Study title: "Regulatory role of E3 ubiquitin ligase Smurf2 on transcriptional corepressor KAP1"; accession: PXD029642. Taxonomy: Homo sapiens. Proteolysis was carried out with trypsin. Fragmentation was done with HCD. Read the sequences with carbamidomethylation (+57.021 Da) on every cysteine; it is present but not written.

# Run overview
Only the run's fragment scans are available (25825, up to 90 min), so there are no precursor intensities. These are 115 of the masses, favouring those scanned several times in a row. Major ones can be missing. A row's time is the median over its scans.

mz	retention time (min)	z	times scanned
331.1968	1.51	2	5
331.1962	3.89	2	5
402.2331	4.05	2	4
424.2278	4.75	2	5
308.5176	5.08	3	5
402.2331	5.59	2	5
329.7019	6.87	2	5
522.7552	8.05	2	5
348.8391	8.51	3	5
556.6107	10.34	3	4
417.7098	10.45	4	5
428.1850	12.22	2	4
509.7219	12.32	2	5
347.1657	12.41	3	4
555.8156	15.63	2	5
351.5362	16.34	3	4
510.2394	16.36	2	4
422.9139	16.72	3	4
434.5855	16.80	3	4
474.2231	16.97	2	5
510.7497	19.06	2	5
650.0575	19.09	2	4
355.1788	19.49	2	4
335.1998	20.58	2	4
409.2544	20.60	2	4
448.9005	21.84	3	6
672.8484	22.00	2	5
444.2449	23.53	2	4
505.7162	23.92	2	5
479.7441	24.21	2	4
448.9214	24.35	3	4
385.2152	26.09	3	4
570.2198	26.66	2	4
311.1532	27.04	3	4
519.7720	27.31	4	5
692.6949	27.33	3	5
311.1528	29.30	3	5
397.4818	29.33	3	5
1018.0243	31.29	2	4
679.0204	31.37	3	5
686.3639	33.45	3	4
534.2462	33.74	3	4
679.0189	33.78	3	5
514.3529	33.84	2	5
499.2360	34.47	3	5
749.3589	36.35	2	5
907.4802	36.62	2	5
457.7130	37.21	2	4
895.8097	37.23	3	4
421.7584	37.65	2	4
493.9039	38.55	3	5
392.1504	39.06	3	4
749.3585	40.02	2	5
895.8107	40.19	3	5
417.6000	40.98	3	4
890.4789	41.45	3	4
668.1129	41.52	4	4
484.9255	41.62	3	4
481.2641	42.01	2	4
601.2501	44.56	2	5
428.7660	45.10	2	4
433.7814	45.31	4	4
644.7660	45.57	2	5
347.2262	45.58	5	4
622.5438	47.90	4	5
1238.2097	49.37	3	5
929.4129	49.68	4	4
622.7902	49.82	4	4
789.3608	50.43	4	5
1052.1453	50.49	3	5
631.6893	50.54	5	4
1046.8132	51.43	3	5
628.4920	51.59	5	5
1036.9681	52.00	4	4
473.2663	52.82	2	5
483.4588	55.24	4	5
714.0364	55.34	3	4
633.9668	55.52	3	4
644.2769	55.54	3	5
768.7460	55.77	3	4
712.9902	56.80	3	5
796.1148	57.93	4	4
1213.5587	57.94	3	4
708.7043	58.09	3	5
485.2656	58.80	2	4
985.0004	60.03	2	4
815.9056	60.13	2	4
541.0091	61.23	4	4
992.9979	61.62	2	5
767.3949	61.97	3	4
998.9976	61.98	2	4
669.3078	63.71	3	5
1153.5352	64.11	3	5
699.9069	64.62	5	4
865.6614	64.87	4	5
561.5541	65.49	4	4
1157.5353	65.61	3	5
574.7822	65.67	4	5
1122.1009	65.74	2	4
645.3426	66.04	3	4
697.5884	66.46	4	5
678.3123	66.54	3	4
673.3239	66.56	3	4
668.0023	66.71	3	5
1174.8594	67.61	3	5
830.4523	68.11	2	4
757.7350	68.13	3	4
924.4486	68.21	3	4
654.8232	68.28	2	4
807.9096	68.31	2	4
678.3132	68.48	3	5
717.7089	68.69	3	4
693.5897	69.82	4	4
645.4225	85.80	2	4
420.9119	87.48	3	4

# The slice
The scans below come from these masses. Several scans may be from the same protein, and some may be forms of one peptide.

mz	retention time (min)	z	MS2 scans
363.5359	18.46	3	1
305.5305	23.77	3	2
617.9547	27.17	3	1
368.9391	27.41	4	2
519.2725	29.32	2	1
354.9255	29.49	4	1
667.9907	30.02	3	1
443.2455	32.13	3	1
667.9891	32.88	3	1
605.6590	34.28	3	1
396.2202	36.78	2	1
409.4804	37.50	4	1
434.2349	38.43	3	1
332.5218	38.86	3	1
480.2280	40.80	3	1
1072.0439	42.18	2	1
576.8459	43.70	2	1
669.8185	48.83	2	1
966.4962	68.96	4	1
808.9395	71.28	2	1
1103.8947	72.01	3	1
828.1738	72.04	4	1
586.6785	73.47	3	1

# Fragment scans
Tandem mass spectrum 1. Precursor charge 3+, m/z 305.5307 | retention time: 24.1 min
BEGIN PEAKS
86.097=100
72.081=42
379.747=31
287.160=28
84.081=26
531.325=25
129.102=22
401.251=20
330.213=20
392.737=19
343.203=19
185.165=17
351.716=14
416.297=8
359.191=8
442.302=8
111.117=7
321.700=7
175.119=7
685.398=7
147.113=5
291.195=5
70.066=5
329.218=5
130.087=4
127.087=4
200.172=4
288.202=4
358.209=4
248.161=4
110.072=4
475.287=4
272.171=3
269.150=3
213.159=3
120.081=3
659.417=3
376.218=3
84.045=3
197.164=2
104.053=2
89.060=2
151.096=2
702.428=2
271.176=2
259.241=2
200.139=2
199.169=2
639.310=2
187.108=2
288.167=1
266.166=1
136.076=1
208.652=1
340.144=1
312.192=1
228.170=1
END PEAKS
Peak identities:
y1+ +R 175.12
y2+ +I 288.20
y3+ +K 416.30
y3++ 208.65
y4+ +D 531.33
y4++ 266.17
y5+ +K(carb) 702.43
y5++ 351.72
y6++ +V 401.25
b2+ +LV 213.16
y2-NH3+ 271.18
y3-NH3++ 200.14
y5-NH3+ 685.40
y5-NH3++ 343.20
y6-NH3++ 392.74
a2+ 185.17
immonium V 72.08
immonium K-NH3 84.08
immonium L/I 86.10
Rank 1: LVK(carb)DKIR
Match confidence: 85%
Not ruled out: (carb)-LVKDKIR, 5%
The fragments leave the site open.

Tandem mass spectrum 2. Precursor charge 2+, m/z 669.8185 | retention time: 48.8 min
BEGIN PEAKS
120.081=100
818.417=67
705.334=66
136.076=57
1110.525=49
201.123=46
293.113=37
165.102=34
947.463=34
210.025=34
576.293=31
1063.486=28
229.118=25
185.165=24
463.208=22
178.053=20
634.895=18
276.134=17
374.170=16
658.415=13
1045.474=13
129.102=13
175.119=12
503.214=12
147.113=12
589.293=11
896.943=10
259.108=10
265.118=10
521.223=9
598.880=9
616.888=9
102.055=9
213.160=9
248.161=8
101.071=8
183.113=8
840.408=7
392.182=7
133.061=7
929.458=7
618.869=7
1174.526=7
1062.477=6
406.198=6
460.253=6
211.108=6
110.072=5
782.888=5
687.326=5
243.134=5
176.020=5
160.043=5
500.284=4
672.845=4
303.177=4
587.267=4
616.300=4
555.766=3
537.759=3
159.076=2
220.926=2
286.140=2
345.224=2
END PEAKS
Peak identities:
y1+ +R 175.12
y2+ +Q 303.18
y3+ +C 463.21
y4+ +L 576.29
y5+ +E 705.33
y6+ +I 818.42
y7+ +E 947.46
y8+ +Y 1110.53
y8++ 555.77
b2+ +EV 229.12
b3+ +Y 392.18
b4+ +E 521.22
y5-H2O+ 687.33
y7-H2O+ 929.46
b2-H2O+ 211.11
b3-H2O+ 374.17
b4-H2O+ 503.21
b5-H2O+ 616.30
a1+ 102.06
a2+ 201.12
int(EI) 243.13
int(YE-CO) 265.12
int(YE) 293.11
int(YEI) 406.20
immonium Q 101.07
immonium Y 136.08
Rank 1: EVYEIELCQR
Match confidence: 99%
Not ruled out: none found

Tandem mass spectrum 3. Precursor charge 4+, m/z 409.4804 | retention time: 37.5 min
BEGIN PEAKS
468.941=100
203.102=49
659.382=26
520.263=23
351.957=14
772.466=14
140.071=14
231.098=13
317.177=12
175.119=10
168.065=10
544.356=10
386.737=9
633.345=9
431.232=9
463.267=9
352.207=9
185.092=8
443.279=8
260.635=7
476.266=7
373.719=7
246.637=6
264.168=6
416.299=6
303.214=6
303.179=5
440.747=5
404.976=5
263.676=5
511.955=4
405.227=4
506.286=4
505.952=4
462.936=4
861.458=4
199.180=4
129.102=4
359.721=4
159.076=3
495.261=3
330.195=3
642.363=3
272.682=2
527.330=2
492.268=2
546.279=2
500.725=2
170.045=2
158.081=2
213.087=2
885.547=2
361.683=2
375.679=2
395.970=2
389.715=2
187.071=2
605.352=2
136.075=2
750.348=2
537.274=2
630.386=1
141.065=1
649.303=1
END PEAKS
Peak identities:
y1+ +R 175.12
y2+ +K 303.21
y3+ +L 416.30
y4+ +Q 544.36
y4++ 272.68
y5+ +D 659.38
y5++ 330.20
y6+ +L 772.47
y6++ 386.74
y7+ +L 885.55
y7++ 443.28
y11+++ 468.94
y11++++ 351.96
y12+++ +E 511.96
b2+ +TE 231.10
b6+ 750.35
b6++ 375.68
b9++ +LLD 546.28
y4-NH3+ 527.33
y4-NH3++ 264.17
y5-NH3+ 642.36
b2-H2O+ 213.09
b9-H2O++ 537.27
a2+ 203.10
p-H2O++++ 404.98
p-NH3++++ 405.23
int(PREH) 520.26
int(PREHL) 633.35
y11++++ 13C 352.21
Rank 1: TEPREHLLDQLKR
Match confidence: 99%
Not ruled out: none found

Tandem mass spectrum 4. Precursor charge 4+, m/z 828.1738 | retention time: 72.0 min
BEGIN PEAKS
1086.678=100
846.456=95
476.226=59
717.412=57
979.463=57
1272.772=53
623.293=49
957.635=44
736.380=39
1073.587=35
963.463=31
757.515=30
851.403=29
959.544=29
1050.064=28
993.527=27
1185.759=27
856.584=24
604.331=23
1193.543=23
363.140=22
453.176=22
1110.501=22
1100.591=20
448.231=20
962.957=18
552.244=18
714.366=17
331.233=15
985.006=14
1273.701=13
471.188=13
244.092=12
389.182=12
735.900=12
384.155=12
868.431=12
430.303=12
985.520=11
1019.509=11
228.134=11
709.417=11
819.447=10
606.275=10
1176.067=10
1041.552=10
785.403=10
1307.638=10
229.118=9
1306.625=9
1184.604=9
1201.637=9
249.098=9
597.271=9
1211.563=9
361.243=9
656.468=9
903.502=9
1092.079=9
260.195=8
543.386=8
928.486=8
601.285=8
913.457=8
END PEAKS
Peak identities:
y2+ +IK 260.20
y3+ +T 361.24
y5+ +NE 604.33
y6+ +L 717.41
y7+ +E 846.46
y8+ +L 959.54
y9+ +N 1073.59
y10+ +Q 1201.64
y17++ 993.53
y18++ +I 1050.06
y19++ +T 1100.59
b2+ +(pyro)-QH 249.10
b3+ +N 363.14
b4+ +I 476.23
b5+ +F 623.29
b6+ +L 736.38
b7+ +D 851.40
b8+ +Q 979.46
b9+ +M 1110.50
b10+ +T 1211.56
b10++ 606.28
b16++ 962.96
b17++ +I 1019.51
b20++ +AQN 1176.07
y10-NH3+ 1184.60
y17-NH3++ 985.01
y18-NH3++ 1041.55
y19-NH3++ 1092.08
b10-H2O+ 1193.54
b10-H2O++ 597.27
b11-H2O+ 1306.63
a4+ 448.23
int(NI) 228.13
int(LD) 229.12
int(DQ) 244.09
b16++ 13C 963.46
b11-H2O+ 13C 1307.64
Rank 1: (pyro)-QHNIFLDQMTIDEDKLIAQNLELNETIK
Match confidence: 99%
Not ruled out: none found
Further peaks fit a co-eluting peptide: GYYSVETVTLLVALK/2 at m/z 828.47, with y3+ 331.23, b3+ 384.16, y4+ 430.30, b4+ 471.19, y5+ 543.39, y6+ 656.47, y7+ 757.52, y8+ 856.58, y9+ 957.64, y10+ 1086.68, y12+ 1272.77

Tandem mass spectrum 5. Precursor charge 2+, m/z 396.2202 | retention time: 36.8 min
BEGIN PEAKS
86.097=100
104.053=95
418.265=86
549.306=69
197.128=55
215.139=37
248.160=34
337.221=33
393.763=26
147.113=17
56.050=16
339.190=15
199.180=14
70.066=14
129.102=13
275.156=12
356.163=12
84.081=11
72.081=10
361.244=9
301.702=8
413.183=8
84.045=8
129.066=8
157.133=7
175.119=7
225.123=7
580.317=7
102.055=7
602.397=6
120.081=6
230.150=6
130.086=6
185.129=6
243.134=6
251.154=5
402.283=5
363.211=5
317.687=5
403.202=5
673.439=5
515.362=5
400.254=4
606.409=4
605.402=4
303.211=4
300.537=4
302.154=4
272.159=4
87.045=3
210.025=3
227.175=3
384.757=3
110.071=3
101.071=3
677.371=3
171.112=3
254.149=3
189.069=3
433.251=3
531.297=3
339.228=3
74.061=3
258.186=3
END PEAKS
Peak identities:
y1+ +K 147.11
y2+ +T 248.16
y3+ +L 361.24
y4+ +G 418.27
y5+ +M 549.31
y5++ 275.16
b2+ +EI 243.13
y1-H2O+ 129.10
y1-NH3+ 130.09
y2-H2O+ 230.15
y4-H2O+ 400.25
y5-H2O+ 531.30
b2-H2O+ 225.12
b3-H2O+ 356.16
b4-H2O+ 413.18
a1+ 102.06
a2+ 215.14
int(GL) 171.11
int(MG) 189.07
int(GLT-H2O) 254.15
int(GLT) 272.16
int(IMG) 302.15
int(MGLT) 403.20
immonium T 74.06
immonium E-H2O 84.05
immonium K-NH3 84.08
immonium L/I 86.10
immonium M 104.05
Rank 1: EIMGLTK
Match confidence: 99%
Not ruled out: none found

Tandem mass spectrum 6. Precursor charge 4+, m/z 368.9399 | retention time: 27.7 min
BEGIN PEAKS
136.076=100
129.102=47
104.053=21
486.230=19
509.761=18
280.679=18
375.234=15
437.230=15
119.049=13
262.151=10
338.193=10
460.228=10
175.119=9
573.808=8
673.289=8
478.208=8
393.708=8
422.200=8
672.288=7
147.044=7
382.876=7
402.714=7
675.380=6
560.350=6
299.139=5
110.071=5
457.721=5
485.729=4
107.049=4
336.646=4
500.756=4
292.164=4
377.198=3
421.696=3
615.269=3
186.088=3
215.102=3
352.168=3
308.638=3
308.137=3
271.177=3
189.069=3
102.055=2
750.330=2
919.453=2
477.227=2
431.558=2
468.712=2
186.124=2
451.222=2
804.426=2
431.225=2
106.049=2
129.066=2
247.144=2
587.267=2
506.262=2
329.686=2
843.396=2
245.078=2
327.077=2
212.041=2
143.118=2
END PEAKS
Peak identities:
y1+ +R 175.12
y2+ +S 262.15
y3+ +I 375.23
y5+ +GK 560.35
y5++ 280.68
y6+ +N(deam) 675.38
y6++ 338.19
y7+ +E 804.43
y7++ 402.71
y8+ +D 919.45
y8++ 460.23
y9++ +V 509.76
y10++ +K 573.81
y10+++ 382.88
y11+++ +Y 437.23
y7-H2O++ 393.71
y8-H2O++ 451.22
y9-H2O++ 500.76
a2+ 299.14
int(GK) 186.12
int(VD) 215.10
int(DE) 245.08
int(YK) 292.16
int(YKVD) 506.26
immonium E 102.06
immonium Y 136.08
Rank 1: YYKVDEN(deam)GKISR
Match confidence: 99%
Not ruled out: none found

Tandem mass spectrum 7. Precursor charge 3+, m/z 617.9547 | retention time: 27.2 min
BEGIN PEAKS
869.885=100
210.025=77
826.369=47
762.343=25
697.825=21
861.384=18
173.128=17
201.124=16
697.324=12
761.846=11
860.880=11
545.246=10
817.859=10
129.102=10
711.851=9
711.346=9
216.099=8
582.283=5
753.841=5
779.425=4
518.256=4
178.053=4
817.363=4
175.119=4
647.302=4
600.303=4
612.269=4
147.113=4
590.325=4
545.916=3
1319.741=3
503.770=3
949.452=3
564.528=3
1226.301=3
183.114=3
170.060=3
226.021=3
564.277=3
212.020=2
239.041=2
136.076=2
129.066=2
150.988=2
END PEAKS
Peak identities:
y1+ +R 175.12
y5+ 590.33
y8++ +RCE 518.26
y10++ +EQ(deam) 647.30
y11++ +T 697.83
y12++ +E 762.34
y13++ +Q 826.37
y14++ +S 869.89
b2+ +IS 201.12
b7+ 817.36
y7-H2O+ 861.38
y12-NH3++ 753.84
y13-NH3++ 817.86
y14-H2O++ 860.88
b2-H2O+ 183.11
a2+ 173.13
p-NH3+++ 612.27
int(SQ) 216.10
Rank 1: ISQETEQ(deam)RCESLNTR
Match confidence: 70%
Not ruled out: ISQ(deam)ETEQRCESLNTR, 10%; other, 20%
The fragments leave the site open.

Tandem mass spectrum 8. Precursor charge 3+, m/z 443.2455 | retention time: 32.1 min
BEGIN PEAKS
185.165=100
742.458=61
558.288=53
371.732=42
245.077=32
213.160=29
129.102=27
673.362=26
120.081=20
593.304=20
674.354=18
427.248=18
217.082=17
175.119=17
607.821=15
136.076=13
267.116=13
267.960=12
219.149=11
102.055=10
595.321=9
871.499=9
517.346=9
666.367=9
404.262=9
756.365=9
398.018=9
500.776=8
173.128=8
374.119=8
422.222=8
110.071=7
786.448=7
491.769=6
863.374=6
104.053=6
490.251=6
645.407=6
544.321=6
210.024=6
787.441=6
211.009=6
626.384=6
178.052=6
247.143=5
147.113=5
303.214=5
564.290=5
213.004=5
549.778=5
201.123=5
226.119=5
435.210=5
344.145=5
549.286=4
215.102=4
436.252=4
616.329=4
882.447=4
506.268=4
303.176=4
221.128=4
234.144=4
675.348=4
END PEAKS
Peak identities:
y1+ +R 175.12
y2+ +K 303.21
y3+ +T 404.26
y4+ +L 517.35
y5+ +Q 645.41
y6+ +P 742.46
y6++ 371.73
y7+ +E 871.50
y7++ 436.25
y8++ +E 500.78
y9++ +D 558.29
y10++ +V 607.82
b2+ +LV 213.16
y7-H2O++ 427.25
y8-H2O++ 491.77
y9-H2O++ 549.29
y9-NH3++ 549.78
a2+ 185.17
int(VD) 215.10
int(DE-CO) 217.08
int(PQ) 226.12
int(DE) 245.08
int(VDE) 344.15
int(DEE) 374.12
immonium E 102.06
Rank 1: LVDEEPQLTKR
Match confidence: 99%
Not ruled out: none found

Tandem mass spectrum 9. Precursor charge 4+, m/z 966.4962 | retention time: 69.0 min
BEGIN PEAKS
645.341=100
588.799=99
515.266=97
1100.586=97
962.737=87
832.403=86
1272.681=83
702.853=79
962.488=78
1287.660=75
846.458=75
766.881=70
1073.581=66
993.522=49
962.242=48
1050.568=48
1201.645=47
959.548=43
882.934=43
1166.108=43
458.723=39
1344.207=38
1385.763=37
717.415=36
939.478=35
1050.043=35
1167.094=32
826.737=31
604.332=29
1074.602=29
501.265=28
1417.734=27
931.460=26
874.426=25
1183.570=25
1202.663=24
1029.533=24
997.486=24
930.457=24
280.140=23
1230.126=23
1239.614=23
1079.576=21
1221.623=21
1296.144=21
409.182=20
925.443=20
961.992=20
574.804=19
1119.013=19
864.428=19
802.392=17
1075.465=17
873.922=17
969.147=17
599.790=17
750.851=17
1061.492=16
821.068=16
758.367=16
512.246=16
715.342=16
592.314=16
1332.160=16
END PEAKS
Relative to scan 4, the neutral mass is about 553.29 Da heavier. Shared peaks include scan 4's y5+, y6+, y7+, y8+, y9+, y10+, y17++ and y19++. Moved by the same mass, divided by the ion's charge: that scan's b2+ to 802.39 (b7+ here), b4+ to 1029.53 (b9+ here), b10++ to 882.93 (b15++ here), b16++ to 1239.61 (b21++ here), b17++ to 1296.14 (b22++ here).
Peak identities:
y5+ 604.33
y6+ +L 717.42
y7+ +E 846.46
y8+ +L 959.55
y9+ +N 1073.58
y10+ +Q 1201.65
y11+ +A 1272.68
y12+ +I 1385.76
y17++ 993.52
y19++ +TI 1100.59
y20++ +M 1166.11
y21++ +Q 1230.13
y22++ +D 1287.66
y23++ +L 1344.21
y24++ +F 1417.73
b3+ +AAH 280.14
b4+ +E 409.18
b7+ +KQH 802.39
b8++ +N 458.72
b9+ +I 1029.53
b9++ 515.27
b10++ +F 588.80
b11++ +L 645.34
b12++ +D 702.85
b13++ +Q 766.88
b14++ +M 832.40
b15++ +T 882.93
b16++ +I 939.48
b18++ +DE 1061.49
b19++ +D 1119.01
b21++ +KL 1239.61
b21+++ 826.74
b22++ +I 1296.14
b22+++ 864.43
y10-H2O++ 592.31
y21-NH3++ 1221.62
b13-NH3++ 758.37
b15-H2O++ 873.92
b15-NH3++ 874.43
b16-H2O++ 930.46
p-H2O++++ 961.99
p-NH3++++ 962.24
p-NH3++++ 13C 962.49
p-NH3++++ 13C2 962.74
Rank 1: AAHEKQHNIFLDQMTIDEDKLIAQNLELNETIK
Match confidence: 99%
Not ruled out: none found

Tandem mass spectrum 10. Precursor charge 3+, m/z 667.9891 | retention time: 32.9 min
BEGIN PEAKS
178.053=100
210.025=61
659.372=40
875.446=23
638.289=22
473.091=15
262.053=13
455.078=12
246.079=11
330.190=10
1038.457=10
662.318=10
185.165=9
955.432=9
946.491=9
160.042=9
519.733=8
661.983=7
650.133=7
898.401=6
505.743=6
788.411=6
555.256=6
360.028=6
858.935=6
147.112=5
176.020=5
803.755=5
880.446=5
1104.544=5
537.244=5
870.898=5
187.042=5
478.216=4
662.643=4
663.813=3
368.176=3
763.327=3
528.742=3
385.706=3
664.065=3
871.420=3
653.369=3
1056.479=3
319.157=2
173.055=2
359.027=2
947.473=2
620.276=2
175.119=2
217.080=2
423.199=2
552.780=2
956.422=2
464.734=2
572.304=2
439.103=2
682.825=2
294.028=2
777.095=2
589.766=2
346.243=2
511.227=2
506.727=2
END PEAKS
Peak identities:
y1+ +K 147.11
y3+ +KA 346.24
y6+ +PSE 659.37
y6++ 330.19
y7+ +E 788.41
y8+ +S 875.45
y9+ +A 946.49
y11+ +GT 1104.54
y11++ 552.78
y13++ +PY 682.83
b1+ +(carb)-E 173.06
b3+ +LH 423.20
b4+ +N 537.24
b5+ +T 638.29
b6++ +P 368.18
b7+ +Y 898.40
b8+ +G 955.43
b8++ 478.22
b9+ +T 1056.48
b9++ 528.74
y7-H2O++ 385.71
y9-H2O++ 464.73
b5-H2O+ 620.28
b9-H2O+ 1038.46
b9-H2O++ 519.73
b10-H2O++ 555.26
p-H2O+++ 661.98
p-NH3+++ 662.32
Rank 1: (carb)-ELHNTPYGTASEPSEKAK
Match confidence: 85%
Not ruled out: other, 15%

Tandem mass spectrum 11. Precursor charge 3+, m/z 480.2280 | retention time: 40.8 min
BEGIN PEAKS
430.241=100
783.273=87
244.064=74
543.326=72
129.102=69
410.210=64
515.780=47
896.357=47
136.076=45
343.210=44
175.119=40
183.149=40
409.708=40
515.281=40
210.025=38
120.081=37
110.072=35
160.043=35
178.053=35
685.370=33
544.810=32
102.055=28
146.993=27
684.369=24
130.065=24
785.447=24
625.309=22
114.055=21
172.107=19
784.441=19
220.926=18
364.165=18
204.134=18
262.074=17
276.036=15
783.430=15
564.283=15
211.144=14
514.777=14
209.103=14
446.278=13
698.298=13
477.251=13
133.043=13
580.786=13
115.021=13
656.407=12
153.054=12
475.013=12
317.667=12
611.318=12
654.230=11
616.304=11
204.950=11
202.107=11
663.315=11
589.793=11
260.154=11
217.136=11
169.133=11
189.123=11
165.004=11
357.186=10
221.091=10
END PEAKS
Peak identities:
y1+ +R 175.12
y3+ +PA 343.21
y3++ 172.11
y4+ +S 430.24
y5+ +L 543.33
y6+ +L 656.41
y7+ +E 785.45
y11++ 663.32
b1+ +(ac)-A 114.06
b5+ 654.23
b6+ +E 783.27
b7+ +L 896.36
y10-H2O++ 589.79
immonium E 102.06
immonium H 110.07
immonium C(cam) 133.04
Rank 1: (ac)-AENHCELLSPAR
Match confidence: 99%
Not ruled out: none found

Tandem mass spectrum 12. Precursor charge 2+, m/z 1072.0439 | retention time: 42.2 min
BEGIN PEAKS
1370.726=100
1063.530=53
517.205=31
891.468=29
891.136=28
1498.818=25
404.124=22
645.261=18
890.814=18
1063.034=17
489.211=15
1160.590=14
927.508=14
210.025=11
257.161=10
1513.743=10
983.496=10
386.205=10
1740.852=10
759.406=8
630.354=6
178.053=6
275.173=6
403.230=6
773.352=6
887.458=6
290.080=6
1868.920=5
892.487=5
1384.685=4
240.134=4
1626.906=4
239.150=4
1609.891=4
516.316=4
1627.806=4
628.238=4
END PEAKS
Peak identities:
y2+ +QK 275.17
y3+ +Q 403.23
y4+ +I 516.32
y5+ +N 630.35
y6+ +E 759.41
y7+ +Q 887.46
y10+ +SSV 1160.59
y12+ +PL 1370.73
y13+ +K 1498.82
y14+ +Q 1626.91
y16++ +NI 927.51
b2+ +CE 290.08
b3+ +N 404.12
b4+ +I 517.21
b5+ +Q 645.26
b6+ +K 773.35
b8+ +PL 983.50
b12+ 1384.69
b13+ +E 1513.74
b15+ +NI 1740.85
b16+ +Q 1868.92
y2-H2O+ 257.16
y3-NH3+ 386.21
b5-NH3+ 628.24
a4+ 489.21
p-H2O++ 1063.03
p-NH3++ 1063.53
Rank 1: CENIQKPLSSVQENIQQK
Match confidence: 99%
Not ruled out: none found

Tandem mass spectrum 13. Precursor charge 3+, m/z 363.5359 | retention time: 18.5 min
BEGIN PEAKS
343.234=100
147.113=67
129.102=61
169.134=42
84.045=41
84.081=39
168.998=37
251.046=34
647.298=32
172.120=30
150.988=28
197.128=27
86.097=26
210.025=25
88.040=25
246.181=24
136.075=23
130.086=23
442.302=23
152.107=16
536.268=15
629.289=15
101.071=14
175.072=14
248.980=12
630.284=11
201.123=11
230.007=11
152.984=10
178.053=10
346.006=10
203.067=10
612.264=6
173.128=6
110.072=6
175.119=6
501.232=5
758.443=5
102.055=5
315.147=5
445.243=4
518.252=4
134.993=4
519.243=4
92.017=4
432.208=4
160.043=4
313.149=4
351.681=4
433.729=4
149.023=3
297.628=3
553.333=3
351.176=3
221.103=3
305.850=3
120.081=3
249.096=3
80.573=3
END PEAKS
Peak identities:
y1+ +K 147.11
y2+ +V 246.18
y3+ +P 343.23
y3++ 172.12
y4+ +V 442.30
y7+ +TSQ 758.44
b2+ +DS 203.07
b4+ +KT 432.21
b5+ +S 519.24
b6+ +Q 647.30
y1-H2O+ 129.10
y1-NH3+ 130.09
y5-NH3+ 553.33
b3-H2O+ 313.15
b5-H2O+ 501.23
b6-H2O+ 629.29
b6-H2O++ 315.15
a1+ 88.04
a2+ 175.07
int(VP-CO) 169.13
int(VP) 197.13
int(KTSQ) 445.24
immonium Q-NH3 84.05
immonium K-NH3 84.08
immonium Q 101.07
Rank 1: DSKTSQVPVK
Match confidence: 99%
Not ruled out: none found

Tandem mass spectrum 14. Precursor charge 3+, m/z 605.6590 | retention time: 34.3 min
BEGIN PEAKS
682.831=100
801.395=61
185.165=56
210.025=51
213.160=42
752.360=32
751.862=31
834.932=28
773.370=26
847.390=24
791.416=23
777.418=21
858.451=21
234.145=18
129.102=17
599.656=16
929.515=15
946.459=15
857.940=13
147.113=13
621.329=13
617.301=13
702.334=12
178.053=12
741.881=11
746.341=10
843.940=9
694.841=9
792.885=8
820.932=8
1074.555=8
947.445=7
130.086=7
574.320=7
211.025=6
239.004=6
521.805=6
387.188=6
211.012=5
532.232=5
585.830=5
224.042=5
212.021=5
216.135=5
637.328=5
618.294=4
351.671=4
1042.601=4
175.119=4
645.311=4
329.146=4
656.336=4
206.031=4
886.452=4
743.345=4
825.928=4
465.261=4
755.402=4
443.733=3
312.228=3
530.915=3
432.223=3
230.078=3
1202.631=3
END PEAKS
Peak identities:
y1+ +K 147.11
y2+ +S 234.15
y6+ 574.32
y9+ +AQR 929.52
y9++ 465.26
y10+ +L 1042.60
y10++ 521.81
y12++ +GA 585.83
b5+ 532.23
b6+ +L 645.31
b7+ +G 702.33
b7++ 351.67
b8+ +A 773.37
b8++ 387.19
b9+ +L 886.45
b9++ 443.73
b12++ +AQR 621.33
b15++ +PGS 741.88
b16++ +V 791.42
b17++ +S 834.93
y1-H2O+ 129.10
y1-NH3+ 130.09
y2-H2O+ 216.14
y17-H2O++ 820.93
b17-H2O++ 825.93
p-H2O+++ 599.66
Rank 1: RCSAGLGALAQRPGSVSK
Match confidence: 99%
Not ruled out: none found

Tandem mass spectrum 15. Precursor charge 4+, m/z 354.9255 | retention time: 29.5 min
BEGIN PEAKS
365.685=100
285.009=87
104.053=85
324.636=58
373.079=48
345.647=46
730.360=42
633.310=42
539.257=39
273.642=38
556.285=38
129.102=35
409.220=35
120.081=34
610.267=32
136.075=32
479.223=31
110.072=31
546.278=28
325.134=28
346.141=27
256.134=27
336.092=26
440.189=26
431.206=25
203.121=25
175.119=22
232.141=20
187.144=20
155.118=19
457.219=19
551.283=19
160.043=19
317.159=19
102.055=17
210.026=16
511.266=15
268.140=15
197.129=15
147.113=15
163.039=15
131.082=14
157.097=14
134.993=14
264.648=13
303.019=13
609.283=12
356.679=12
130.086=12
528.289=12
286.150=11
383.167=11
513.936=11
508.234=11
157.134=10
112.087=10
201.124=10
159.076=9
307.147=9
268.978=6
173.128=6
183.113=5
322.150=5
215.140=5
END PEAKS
Peak identities:
y1+ +R 175.12
y3+ +FS 409.22
y4+ +H 546.28
y4++ 273.64
y5+ +S 633.31
y5++ 317.16
y6+ +P 730.36
y6++ 365.69
y7++ +M 431.21
b4+ 457.22
b5+ +V 556.29
y6-H2O++ 356.68
b2-NH3+ 268.14
b3-NH3+ 383.17
b4-NH3+ 440.19
b5-NH3+ 539.26
a5+ 528.29
int(GV-CO) 129.10
int(GV) 157.10
int(PSH) 322.15
immonium M 104.05
immonium H 110.07
immonium R-NH3 112.09
immonium F 120.08
Rank 1: QRN(deam)GVMPSHFSR
Match confidence: 80%
Not ruled out: Q(deam)RNGVMPSHFSR, 5%; other, 15%
The fragments leave the site open.

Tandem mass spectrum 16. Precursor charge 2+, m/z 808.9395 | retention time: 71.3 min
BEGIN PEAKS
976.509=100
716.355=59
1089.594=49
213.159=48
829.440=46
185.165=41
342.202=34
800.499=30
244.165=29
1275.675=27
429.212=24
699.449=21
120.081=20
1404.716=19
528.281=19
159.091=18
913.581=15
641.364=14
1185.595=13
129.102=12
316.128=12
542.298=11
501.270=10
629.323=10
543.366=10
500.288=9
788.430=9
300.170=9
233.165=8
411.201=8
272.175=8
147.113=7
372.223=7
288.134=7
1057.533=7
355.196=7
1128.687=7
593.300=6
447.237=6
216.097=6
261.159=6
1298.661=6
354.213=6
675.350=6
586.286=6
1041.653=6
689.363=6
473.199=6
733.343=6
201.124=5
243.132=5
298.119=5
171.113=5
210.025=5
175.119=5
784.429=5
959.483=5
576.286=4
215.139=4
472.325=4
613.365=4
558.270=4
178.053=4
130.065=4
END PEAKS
Peak identities:
y1+ +K 147.11
y2+ +P 244.17
y3+ +Q 372.22
y4+ +E 501.27
y5+ +Q 629.32
y6+ +S 716.36
y7+ +I 829.44
y8+ +F 976.51
y9+ +L 1089.59
y10+ +W 1275.68
y11+ +E 1404.72
b2+ +VL 213.16
b3+ +E 342.20
b4+ +W 528.28
b5+ +L 641.36
b6+ +F 788.43
y1-H2O+ 129.10
y3-H2O+ 354.21
y3-NH3+ 355.20
y8-NH3+ 959.48
a2+ 185.17
a4+ 500.29
int(IS) 201.12
int(LE-CO) 215.14
int(SQ) 216.10
int(LF-CO) 233.17
int(LE) 243.13
int(LF) 261.16
int(WL-CO) 272.18
int(EW-CO) 288.13
int(EW-H2O) 298.12
int(WL) 300.17
int(EW) 316.13
int(LEW-H2O) 411.20
int(LEW) 429.21
int(WLF) 447.24
int(SQEQ) 473.20
int(LEWL) 542.30
immonium F 120.08
immonium W 159.09
Rank 1: VLEWLFISQEQPK
Match confidence: 99%
Not ruled out: none found

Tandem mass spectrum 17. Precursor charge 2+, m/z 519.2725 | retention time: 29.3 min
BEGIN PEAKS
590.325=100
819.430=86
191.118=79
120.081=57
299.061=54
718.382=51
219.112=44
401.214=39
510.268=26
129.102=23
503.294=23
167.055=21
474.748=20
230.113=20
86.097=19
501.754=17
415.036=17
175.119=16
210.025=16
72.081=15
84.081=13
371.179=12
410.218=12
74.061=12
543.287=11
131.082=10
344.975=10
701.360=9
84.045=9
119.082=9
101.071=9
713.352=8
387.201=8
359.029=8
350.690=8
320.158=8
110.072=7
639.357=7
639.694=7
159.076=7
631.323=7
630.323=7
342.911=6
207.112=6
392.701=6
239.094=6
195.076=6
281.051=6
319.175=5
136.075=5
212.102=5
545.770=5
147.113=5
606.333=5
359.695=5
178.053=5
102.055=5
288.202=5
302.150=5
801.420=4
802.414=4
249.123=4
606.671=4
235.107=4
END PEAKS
Peak identities:
y1+ +R 175.12
y2+ +L 288.20
y4+ +SQ 503.29
y5+ +S 590.33
y6+ +Q 718.38
y6++ 359.70
y7+ +T 819.43
y7++ 410.22
b2+ +AF 219.11
b3+ +T 320.16
y6-NH3+ 701.36
y6-H2O++ 350.69
y7-H2O+ 801.42
y7-H2O++ 401.21
y8-H2O++ 474.75
b3-H2O+ 302.15
a2+ 191.12
p-H2O++ 510.27
int(TQ-H2O) 212.10
int(TQ) 230.11
int(FT) 249.12
immonium T 74.06
immonium Q-NH3 84.05
immonium L/I 86.10
immonium Q 101.07
immonium F 120.08
Rank 1: AFTQSSQLR
Match confidence: 99%
Not ruled out: none found

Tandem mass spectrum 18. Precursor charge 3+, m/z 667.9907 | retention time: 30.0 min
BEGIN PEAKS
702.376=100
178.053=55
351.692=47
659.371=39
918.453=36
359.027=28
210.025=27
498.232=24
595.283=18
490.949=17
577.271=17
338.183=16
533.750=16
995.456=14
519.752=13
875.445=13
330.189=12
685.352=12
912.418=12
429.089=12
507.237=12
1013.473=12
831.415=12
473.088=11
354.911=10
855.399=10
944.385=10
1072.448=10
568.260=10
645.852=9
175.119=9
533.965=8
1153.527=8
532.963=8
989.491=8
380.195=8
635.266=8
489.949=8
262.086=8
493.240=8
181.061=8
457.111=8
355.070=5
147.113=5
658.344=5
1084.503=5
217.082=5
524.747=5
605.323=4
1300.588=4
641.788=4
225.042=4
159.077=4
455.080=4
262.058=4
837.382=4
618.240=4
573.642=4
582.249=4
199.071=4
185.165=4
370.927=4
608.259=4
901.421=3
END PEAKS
Peak identities:
y1+ +K 147.11
y5+ 605.32
y6+ +P 702.38
y6++ 351.69
y7+ +E 831.42
y8+ +S 918.45
y9+ +A 989.49
b3+ +ELH 380.20
b5+ +NT 595.28
b7+ +PY 855.40
b8+ +G 912.42
b9+ +T 1013.47
b9++ 507.24
b10+ +A 1084.50
b12+ +SE 1300.59
y6-NH3+ 685.35
y8-NH3+ 901.42
b5-H2O+ 577.27
b7-H2O+ 837.38
b9-H2O+ 995.46
b9-H2O++ 498.23
b10-H2O++ 533.75
b11-H2O+ 1153.53
b12-H2O++ 641.79
int(GT) 159.08
int(SE-H2O) 199.07
int(SE) 217.08
Rank 1: ELHNTPYGTASEPSEK(carb)AK
Match confidence: 90%
Not ruled out: none found

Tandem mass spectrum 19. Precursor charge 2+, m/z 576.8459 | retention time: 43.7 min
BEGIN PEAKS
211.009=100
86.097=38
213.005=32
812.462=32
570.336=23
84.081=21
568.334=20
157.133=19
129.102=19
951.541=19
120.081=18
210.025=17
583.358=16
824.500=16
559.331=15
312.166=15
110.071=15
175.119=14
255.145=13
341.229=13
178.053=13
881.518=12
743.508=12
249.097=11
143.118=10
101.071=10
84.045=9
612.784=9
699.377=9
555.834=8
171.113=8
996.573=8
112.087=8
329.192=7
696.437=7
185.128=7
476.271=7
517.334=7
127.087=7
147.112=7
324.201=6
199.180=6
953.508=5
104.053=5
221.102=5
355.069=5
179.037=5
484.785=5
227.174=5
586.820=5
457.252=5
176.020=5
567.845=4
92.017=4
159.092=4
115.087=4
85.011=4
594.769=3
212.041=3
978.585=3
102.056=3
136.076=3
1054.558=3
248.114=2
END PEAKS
Peak identities:
y1+ +R 175.12
y3+ +GP 329.19
y4+ +Q 457.25
y5+ +L 570.34
y6+ +E 699.38
y7+ +L 812.46
y8++ +R 484.79
b2+ +AI 185.13
b3+ +R 341.23
b5+ +LE 583.36
b6+ +L 696.44
b7+ +Q 824.50
b8+ +G 881.52
y2-NH3+ 255.15
y3-NH3+ 312.17
y8-NH3+ 951.54
y8-NH3++ 476.27
b3-NH3+ 324.20
a2+ 157.13
p-H2O++ 567.85
p-NH3++ 568.33
immonium E-H2O 84.05
immonium L/I 86.10
immonium Q 101.07
immonium E 102.06
immonium R-NH3 112.09
Rank 1: AIRLELQGPR
Match confidence: 99%
Not ruled out: none found

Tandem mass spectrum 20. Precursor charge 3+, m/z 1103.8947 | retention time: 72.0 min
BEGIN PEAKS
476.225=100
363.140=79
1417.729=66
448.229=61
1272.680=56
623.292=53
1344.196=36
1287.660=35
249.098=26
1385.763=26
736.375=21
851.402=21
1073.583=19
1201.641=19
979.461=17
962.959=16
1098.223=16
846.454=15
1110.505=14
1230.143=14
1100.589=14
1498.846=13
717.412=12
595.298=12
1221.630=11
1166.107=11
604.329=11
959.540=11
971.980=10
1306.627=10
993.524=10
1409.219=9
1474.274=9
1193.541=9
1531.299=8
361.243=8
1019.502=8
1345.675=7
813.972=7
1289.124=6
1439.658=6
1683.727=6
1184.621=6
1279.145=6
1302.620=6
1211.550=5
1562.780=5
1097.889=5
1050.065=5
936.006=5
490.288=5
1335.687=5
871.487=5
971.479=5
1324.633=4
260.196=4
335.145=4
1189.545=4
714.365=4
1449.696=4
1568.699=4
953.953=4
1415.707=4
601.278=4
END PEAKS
The same neutral mass as scan 4, in a different charge state and at about the same time. Shared peaks include that scan's y6+, y7+, y8+, y9+, y10+, y17++, y18++ and y19++.
Peak identities:
y2+ +IK 260.20
y3+ +T 361.24
y4+ +E 490.29
y5+ +N 604.33
y6+ +L 717.41
y7+ +E 846.45
y8+ +L 959.54
y9+ +N 1073.58
y10+ +Q 1201.64
y11+ +A 1272.68
y12+ +I 1385.76
y13+ +L 1498.85
y14++ +K 813.97
y15++ +D 871.49
y16++ +E 936.01
y17++ +D 993.52
y18++ +I 1050.07
y19++ +T 1100.59
y20++ +M 1166.11
y21++ +Q 1230.14
y22++ +D 1287.66
y23++ +L 1344.20
y24++ +F 1417.73
y25++ +I 1474.27
y26++ +N 1531.30
b2+ +(pyro)-QH 249.10
b3+ +N 363.14
b4+ +I 476.23
b5+ +F 623.29
b6+ +L 736.38
b7+ +D 851.40
b8+ +Q 979.46
b9+ +M 1110.51
b10+ +T 1211.55
b11+ +I 1324.63
b12+ +D 1439.66
b13+ +E 1568.70
b14+ +D 1683.73
b16++ +KL 962.96
b17++ +I 1019.50
y10-NH3+ 1184.62
y21-NH3++ 1221.63
y22-NH3++ 1279.15
y23-NH3++ 1335.69
y24-NH3++ 1409.22
b10-H2O+ 1193.54
b11-H2O+ 1306.63
b16-H2O++ 953.95
a3+ 335.15
a4+ 448.23
a5+ 595.30
p-H2O+++ 1097.89
p-NH3+++ 1098.22
Rank 1: (pyro)-QHNIFLDQMTIDEDKLIAQNLELNETIK
Match confidence: 99%
Not ruled out: none found

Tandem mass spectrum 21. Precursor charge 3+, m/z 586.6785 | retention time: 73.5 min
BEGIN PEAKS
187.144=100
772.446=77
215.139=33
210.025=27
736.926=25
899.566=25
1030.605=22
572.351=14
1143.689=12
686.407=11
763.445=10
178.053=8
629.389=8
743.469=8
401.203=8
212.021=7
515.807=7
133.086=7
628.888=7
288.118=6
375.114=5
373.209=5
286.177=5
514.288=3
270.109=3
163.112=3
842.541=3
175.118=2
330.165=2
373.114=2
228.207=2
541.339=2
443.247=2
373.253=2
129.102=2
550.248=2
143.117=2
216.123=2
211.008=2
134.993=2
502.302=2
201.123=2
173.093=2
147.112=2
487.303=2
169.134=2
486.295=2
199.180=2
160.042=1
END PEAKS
Peak identities:
y1+ +R 175.12
y3+ +VV 373.25
y4+ +E 502.30
y6+ +LK 743.47
y7+ +V 842.54
y8+ +G 899.57
y9+ +M 1030.61
y9++ 515.81
y10+ +L 1143.69
y10++ 572.35
y11++ +I 628.89
y12++ +D 686.41
y13++ +T 736.93
y14++ +A 772.45
b2+ +TL 215.14
b3+ +A 286.18
y14-H2O++ 763.45
a2+ 187.14
int(AT) 173.09
int(ATD-H2O) 270.11
int(ATD) 288.12
int(TDI) 330.17
int(LATD) 401.20
int(TDIL) 443.25
y11++ 13C 629.39
Rank 1: TLATDILMGVLKEVVR
Match confidence: 99%
Not ruled out: none found

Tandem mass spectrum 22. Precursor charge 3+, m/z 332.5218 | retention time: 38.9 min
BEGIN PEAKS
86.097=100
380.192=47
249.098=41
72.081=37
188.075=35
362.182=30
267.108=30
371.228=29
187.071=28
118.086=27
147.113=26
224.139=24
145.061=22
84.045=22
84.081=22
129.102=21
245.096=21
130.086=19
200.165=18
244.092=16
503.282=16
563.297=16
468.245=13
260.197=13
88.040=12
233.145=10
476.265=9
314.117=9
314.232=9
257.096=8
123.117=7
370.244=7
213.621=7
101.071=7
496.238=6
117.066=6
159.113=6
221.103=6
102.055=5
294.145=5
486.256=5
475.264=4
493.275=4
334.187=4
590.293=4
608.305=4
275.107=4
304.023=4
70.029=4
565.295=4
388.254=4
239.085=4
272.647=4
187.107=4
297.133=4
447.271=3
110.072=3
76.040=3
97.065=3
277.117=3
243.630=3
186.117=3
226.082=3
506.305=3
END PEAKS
Peak identities:
y1+ +K 147.11
y2+ +L 260.20
y3+ +Q 388.25
y4+ +D 503.28
b2+ +EH 267.11
b3+ +L 380.19
b4+ +L 493.28
b5+ +D 608.31
y1-H2O+ 129.10
y1-NH3+ 130.09
y3-H2O+ 370.24
y3-NH3+ 371.23
y3-NH3++ 186.12
y4-NH3+ 486.26
y4-NH3++ 243.63
b2-H2O+ 249.10
b3-H2O+ 362.18
b4-H2O+ 475.26
b5-H2O+ 590.29
a1+ 102.06
int(DQ) 244.09
immonium E-H2O 84.05
immonium K-NH3 84.08
immonium L/I 86.10
immonium D 88.04
immonium Q 101.07
immonium H 110.07
Rank 1: EHLLDQLK
Match confidence: 99%
Not ruled out: none found

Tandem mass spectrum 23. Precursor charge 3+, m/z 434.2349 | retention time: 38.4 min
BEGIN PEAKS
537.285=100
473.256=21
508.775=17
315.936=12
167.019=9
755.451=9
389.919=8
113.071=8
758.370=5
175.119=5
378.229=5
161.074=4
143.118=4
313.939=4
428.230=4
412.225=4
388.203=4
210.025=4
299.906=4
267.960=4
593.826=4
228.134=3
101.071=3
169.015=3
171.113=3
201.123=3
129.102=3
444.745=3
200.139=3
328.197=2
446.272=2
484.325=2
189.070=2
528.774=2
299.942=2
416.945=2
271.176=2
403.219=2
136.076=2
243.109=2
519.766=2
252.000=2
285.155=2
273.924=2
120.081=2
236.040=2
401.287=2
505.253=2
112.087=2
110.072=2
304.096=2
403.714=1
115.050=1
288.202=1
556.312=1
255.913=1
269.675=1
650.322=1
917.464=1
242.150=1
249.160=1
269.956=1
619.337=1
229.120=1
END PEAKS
Peak identities:
y1+ +R 175.12
y7++ 388.20
y8++ +L 444.75
y9++ +G 473.26
y10++ +A 508.78
y11++ +G 537.29
y12++ +I 593.83
b2+ +GG 115.05
b3+ +I 228.13
b4+ +G 285.16
y7-NH3+ 758.37
y11-NH3++ 528.77
a3+ 200.14
p-H2O+++ 428.23
int(GI-CO) 143.12
int(GI) 171.11
int(IGA) 242.15
immonium R-NH3 112.09
Rank 1: GGIGAGLGGGLCRR
Match confidence: 99%
Not ruled out: none found

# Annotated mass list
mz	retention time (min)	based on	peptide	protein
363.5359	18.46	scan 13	DSKTSQVPVK	KCTD5
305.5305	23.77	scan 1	LVK(carb)DKIR (site uncertain)	KCTD5 (or a close relative)
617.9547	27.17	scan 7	ISQETEQ(deam)RCESLNTR (uncertain)	KIF11, if the peptide is right
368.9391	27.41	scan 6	YYKVDEN(deam)GKISR	RPS27A
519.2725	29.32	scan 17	AFTQSSQLR	ZNF383
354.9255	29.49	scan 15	QRN(deam)GVMPSHFSR (site uncertain)	RPS19
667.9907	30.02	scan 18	ELHNTPYGTASEPSEK(carb)AK	KCTD5
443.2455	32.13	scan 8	LVDEEPQLTKR	ABCF2
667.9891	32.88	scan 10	(carb)-ELHNTPYGTASEPSEKAK	KCTD5
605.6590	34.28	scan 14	RCSAGLGALAQRPGSVSK	KCTD5
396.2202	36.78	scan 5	EIMGLTK	ZNF383
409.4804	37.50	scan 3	TEPREHLLDQLKR	KIF11
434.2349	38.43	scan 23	GGIGAGLGGGLCRR	KCTD5
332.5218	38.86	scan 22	EHLLDQLK	KIF11
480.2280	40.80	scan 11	(ac)-AENHCELLSPAR	KCTD5
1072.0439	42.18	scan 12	CENIQKPLSSVQENIQQK	KIF11
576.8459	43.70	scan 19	AIRLELQGPR	NCL
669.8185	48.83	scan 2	EVYEIELCQR	ZNF383
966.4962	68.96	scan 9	AAHEKQHNIFLDQMTIDEDKLIAQNLELNETIK	KIF11
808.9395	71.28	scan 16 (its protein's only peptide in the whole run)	VLEWLFISQEQPK	ZNF268 (rests on one peptide)
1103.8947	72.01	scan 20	(pyro)-QHNIFLDQMTIDEDKLIAQNLELNETIK	KIF11
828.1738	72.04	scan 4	(pyro)-QHNIFLDQMTIDEDKLIAQNLELNETIK	KIF11
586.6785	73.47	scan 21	TLATDILMGVLKEVVR	DHX15

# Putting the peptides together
- Scans 1, 10, 11, 13, 14, 18 and 23: 6 peptides of BTB/POZ domain-containing protein KCTD5 (KCTD5, Q9NXV2). These scans cover residues 2-44, 137-143, 146-155 and 208-225 of its 234 residues. 1 of the peptides could also come from a close relative.
- Scans 2, 5 and 17: 3 peptides of Zinc finger protein 383 (ZNF383, Q8NA42). These scans cover residues 93-109 and 374-382 of its 475 residues.
- Scans 3, 4, 9, 12, 20 and 22: 5 peptides of Kinesin-like protein KIF11 (KIF11, P52732). These scans cover residues 740-757, 871-903 and 941-953 of its 1056 residues. Scan 7 may belong here too.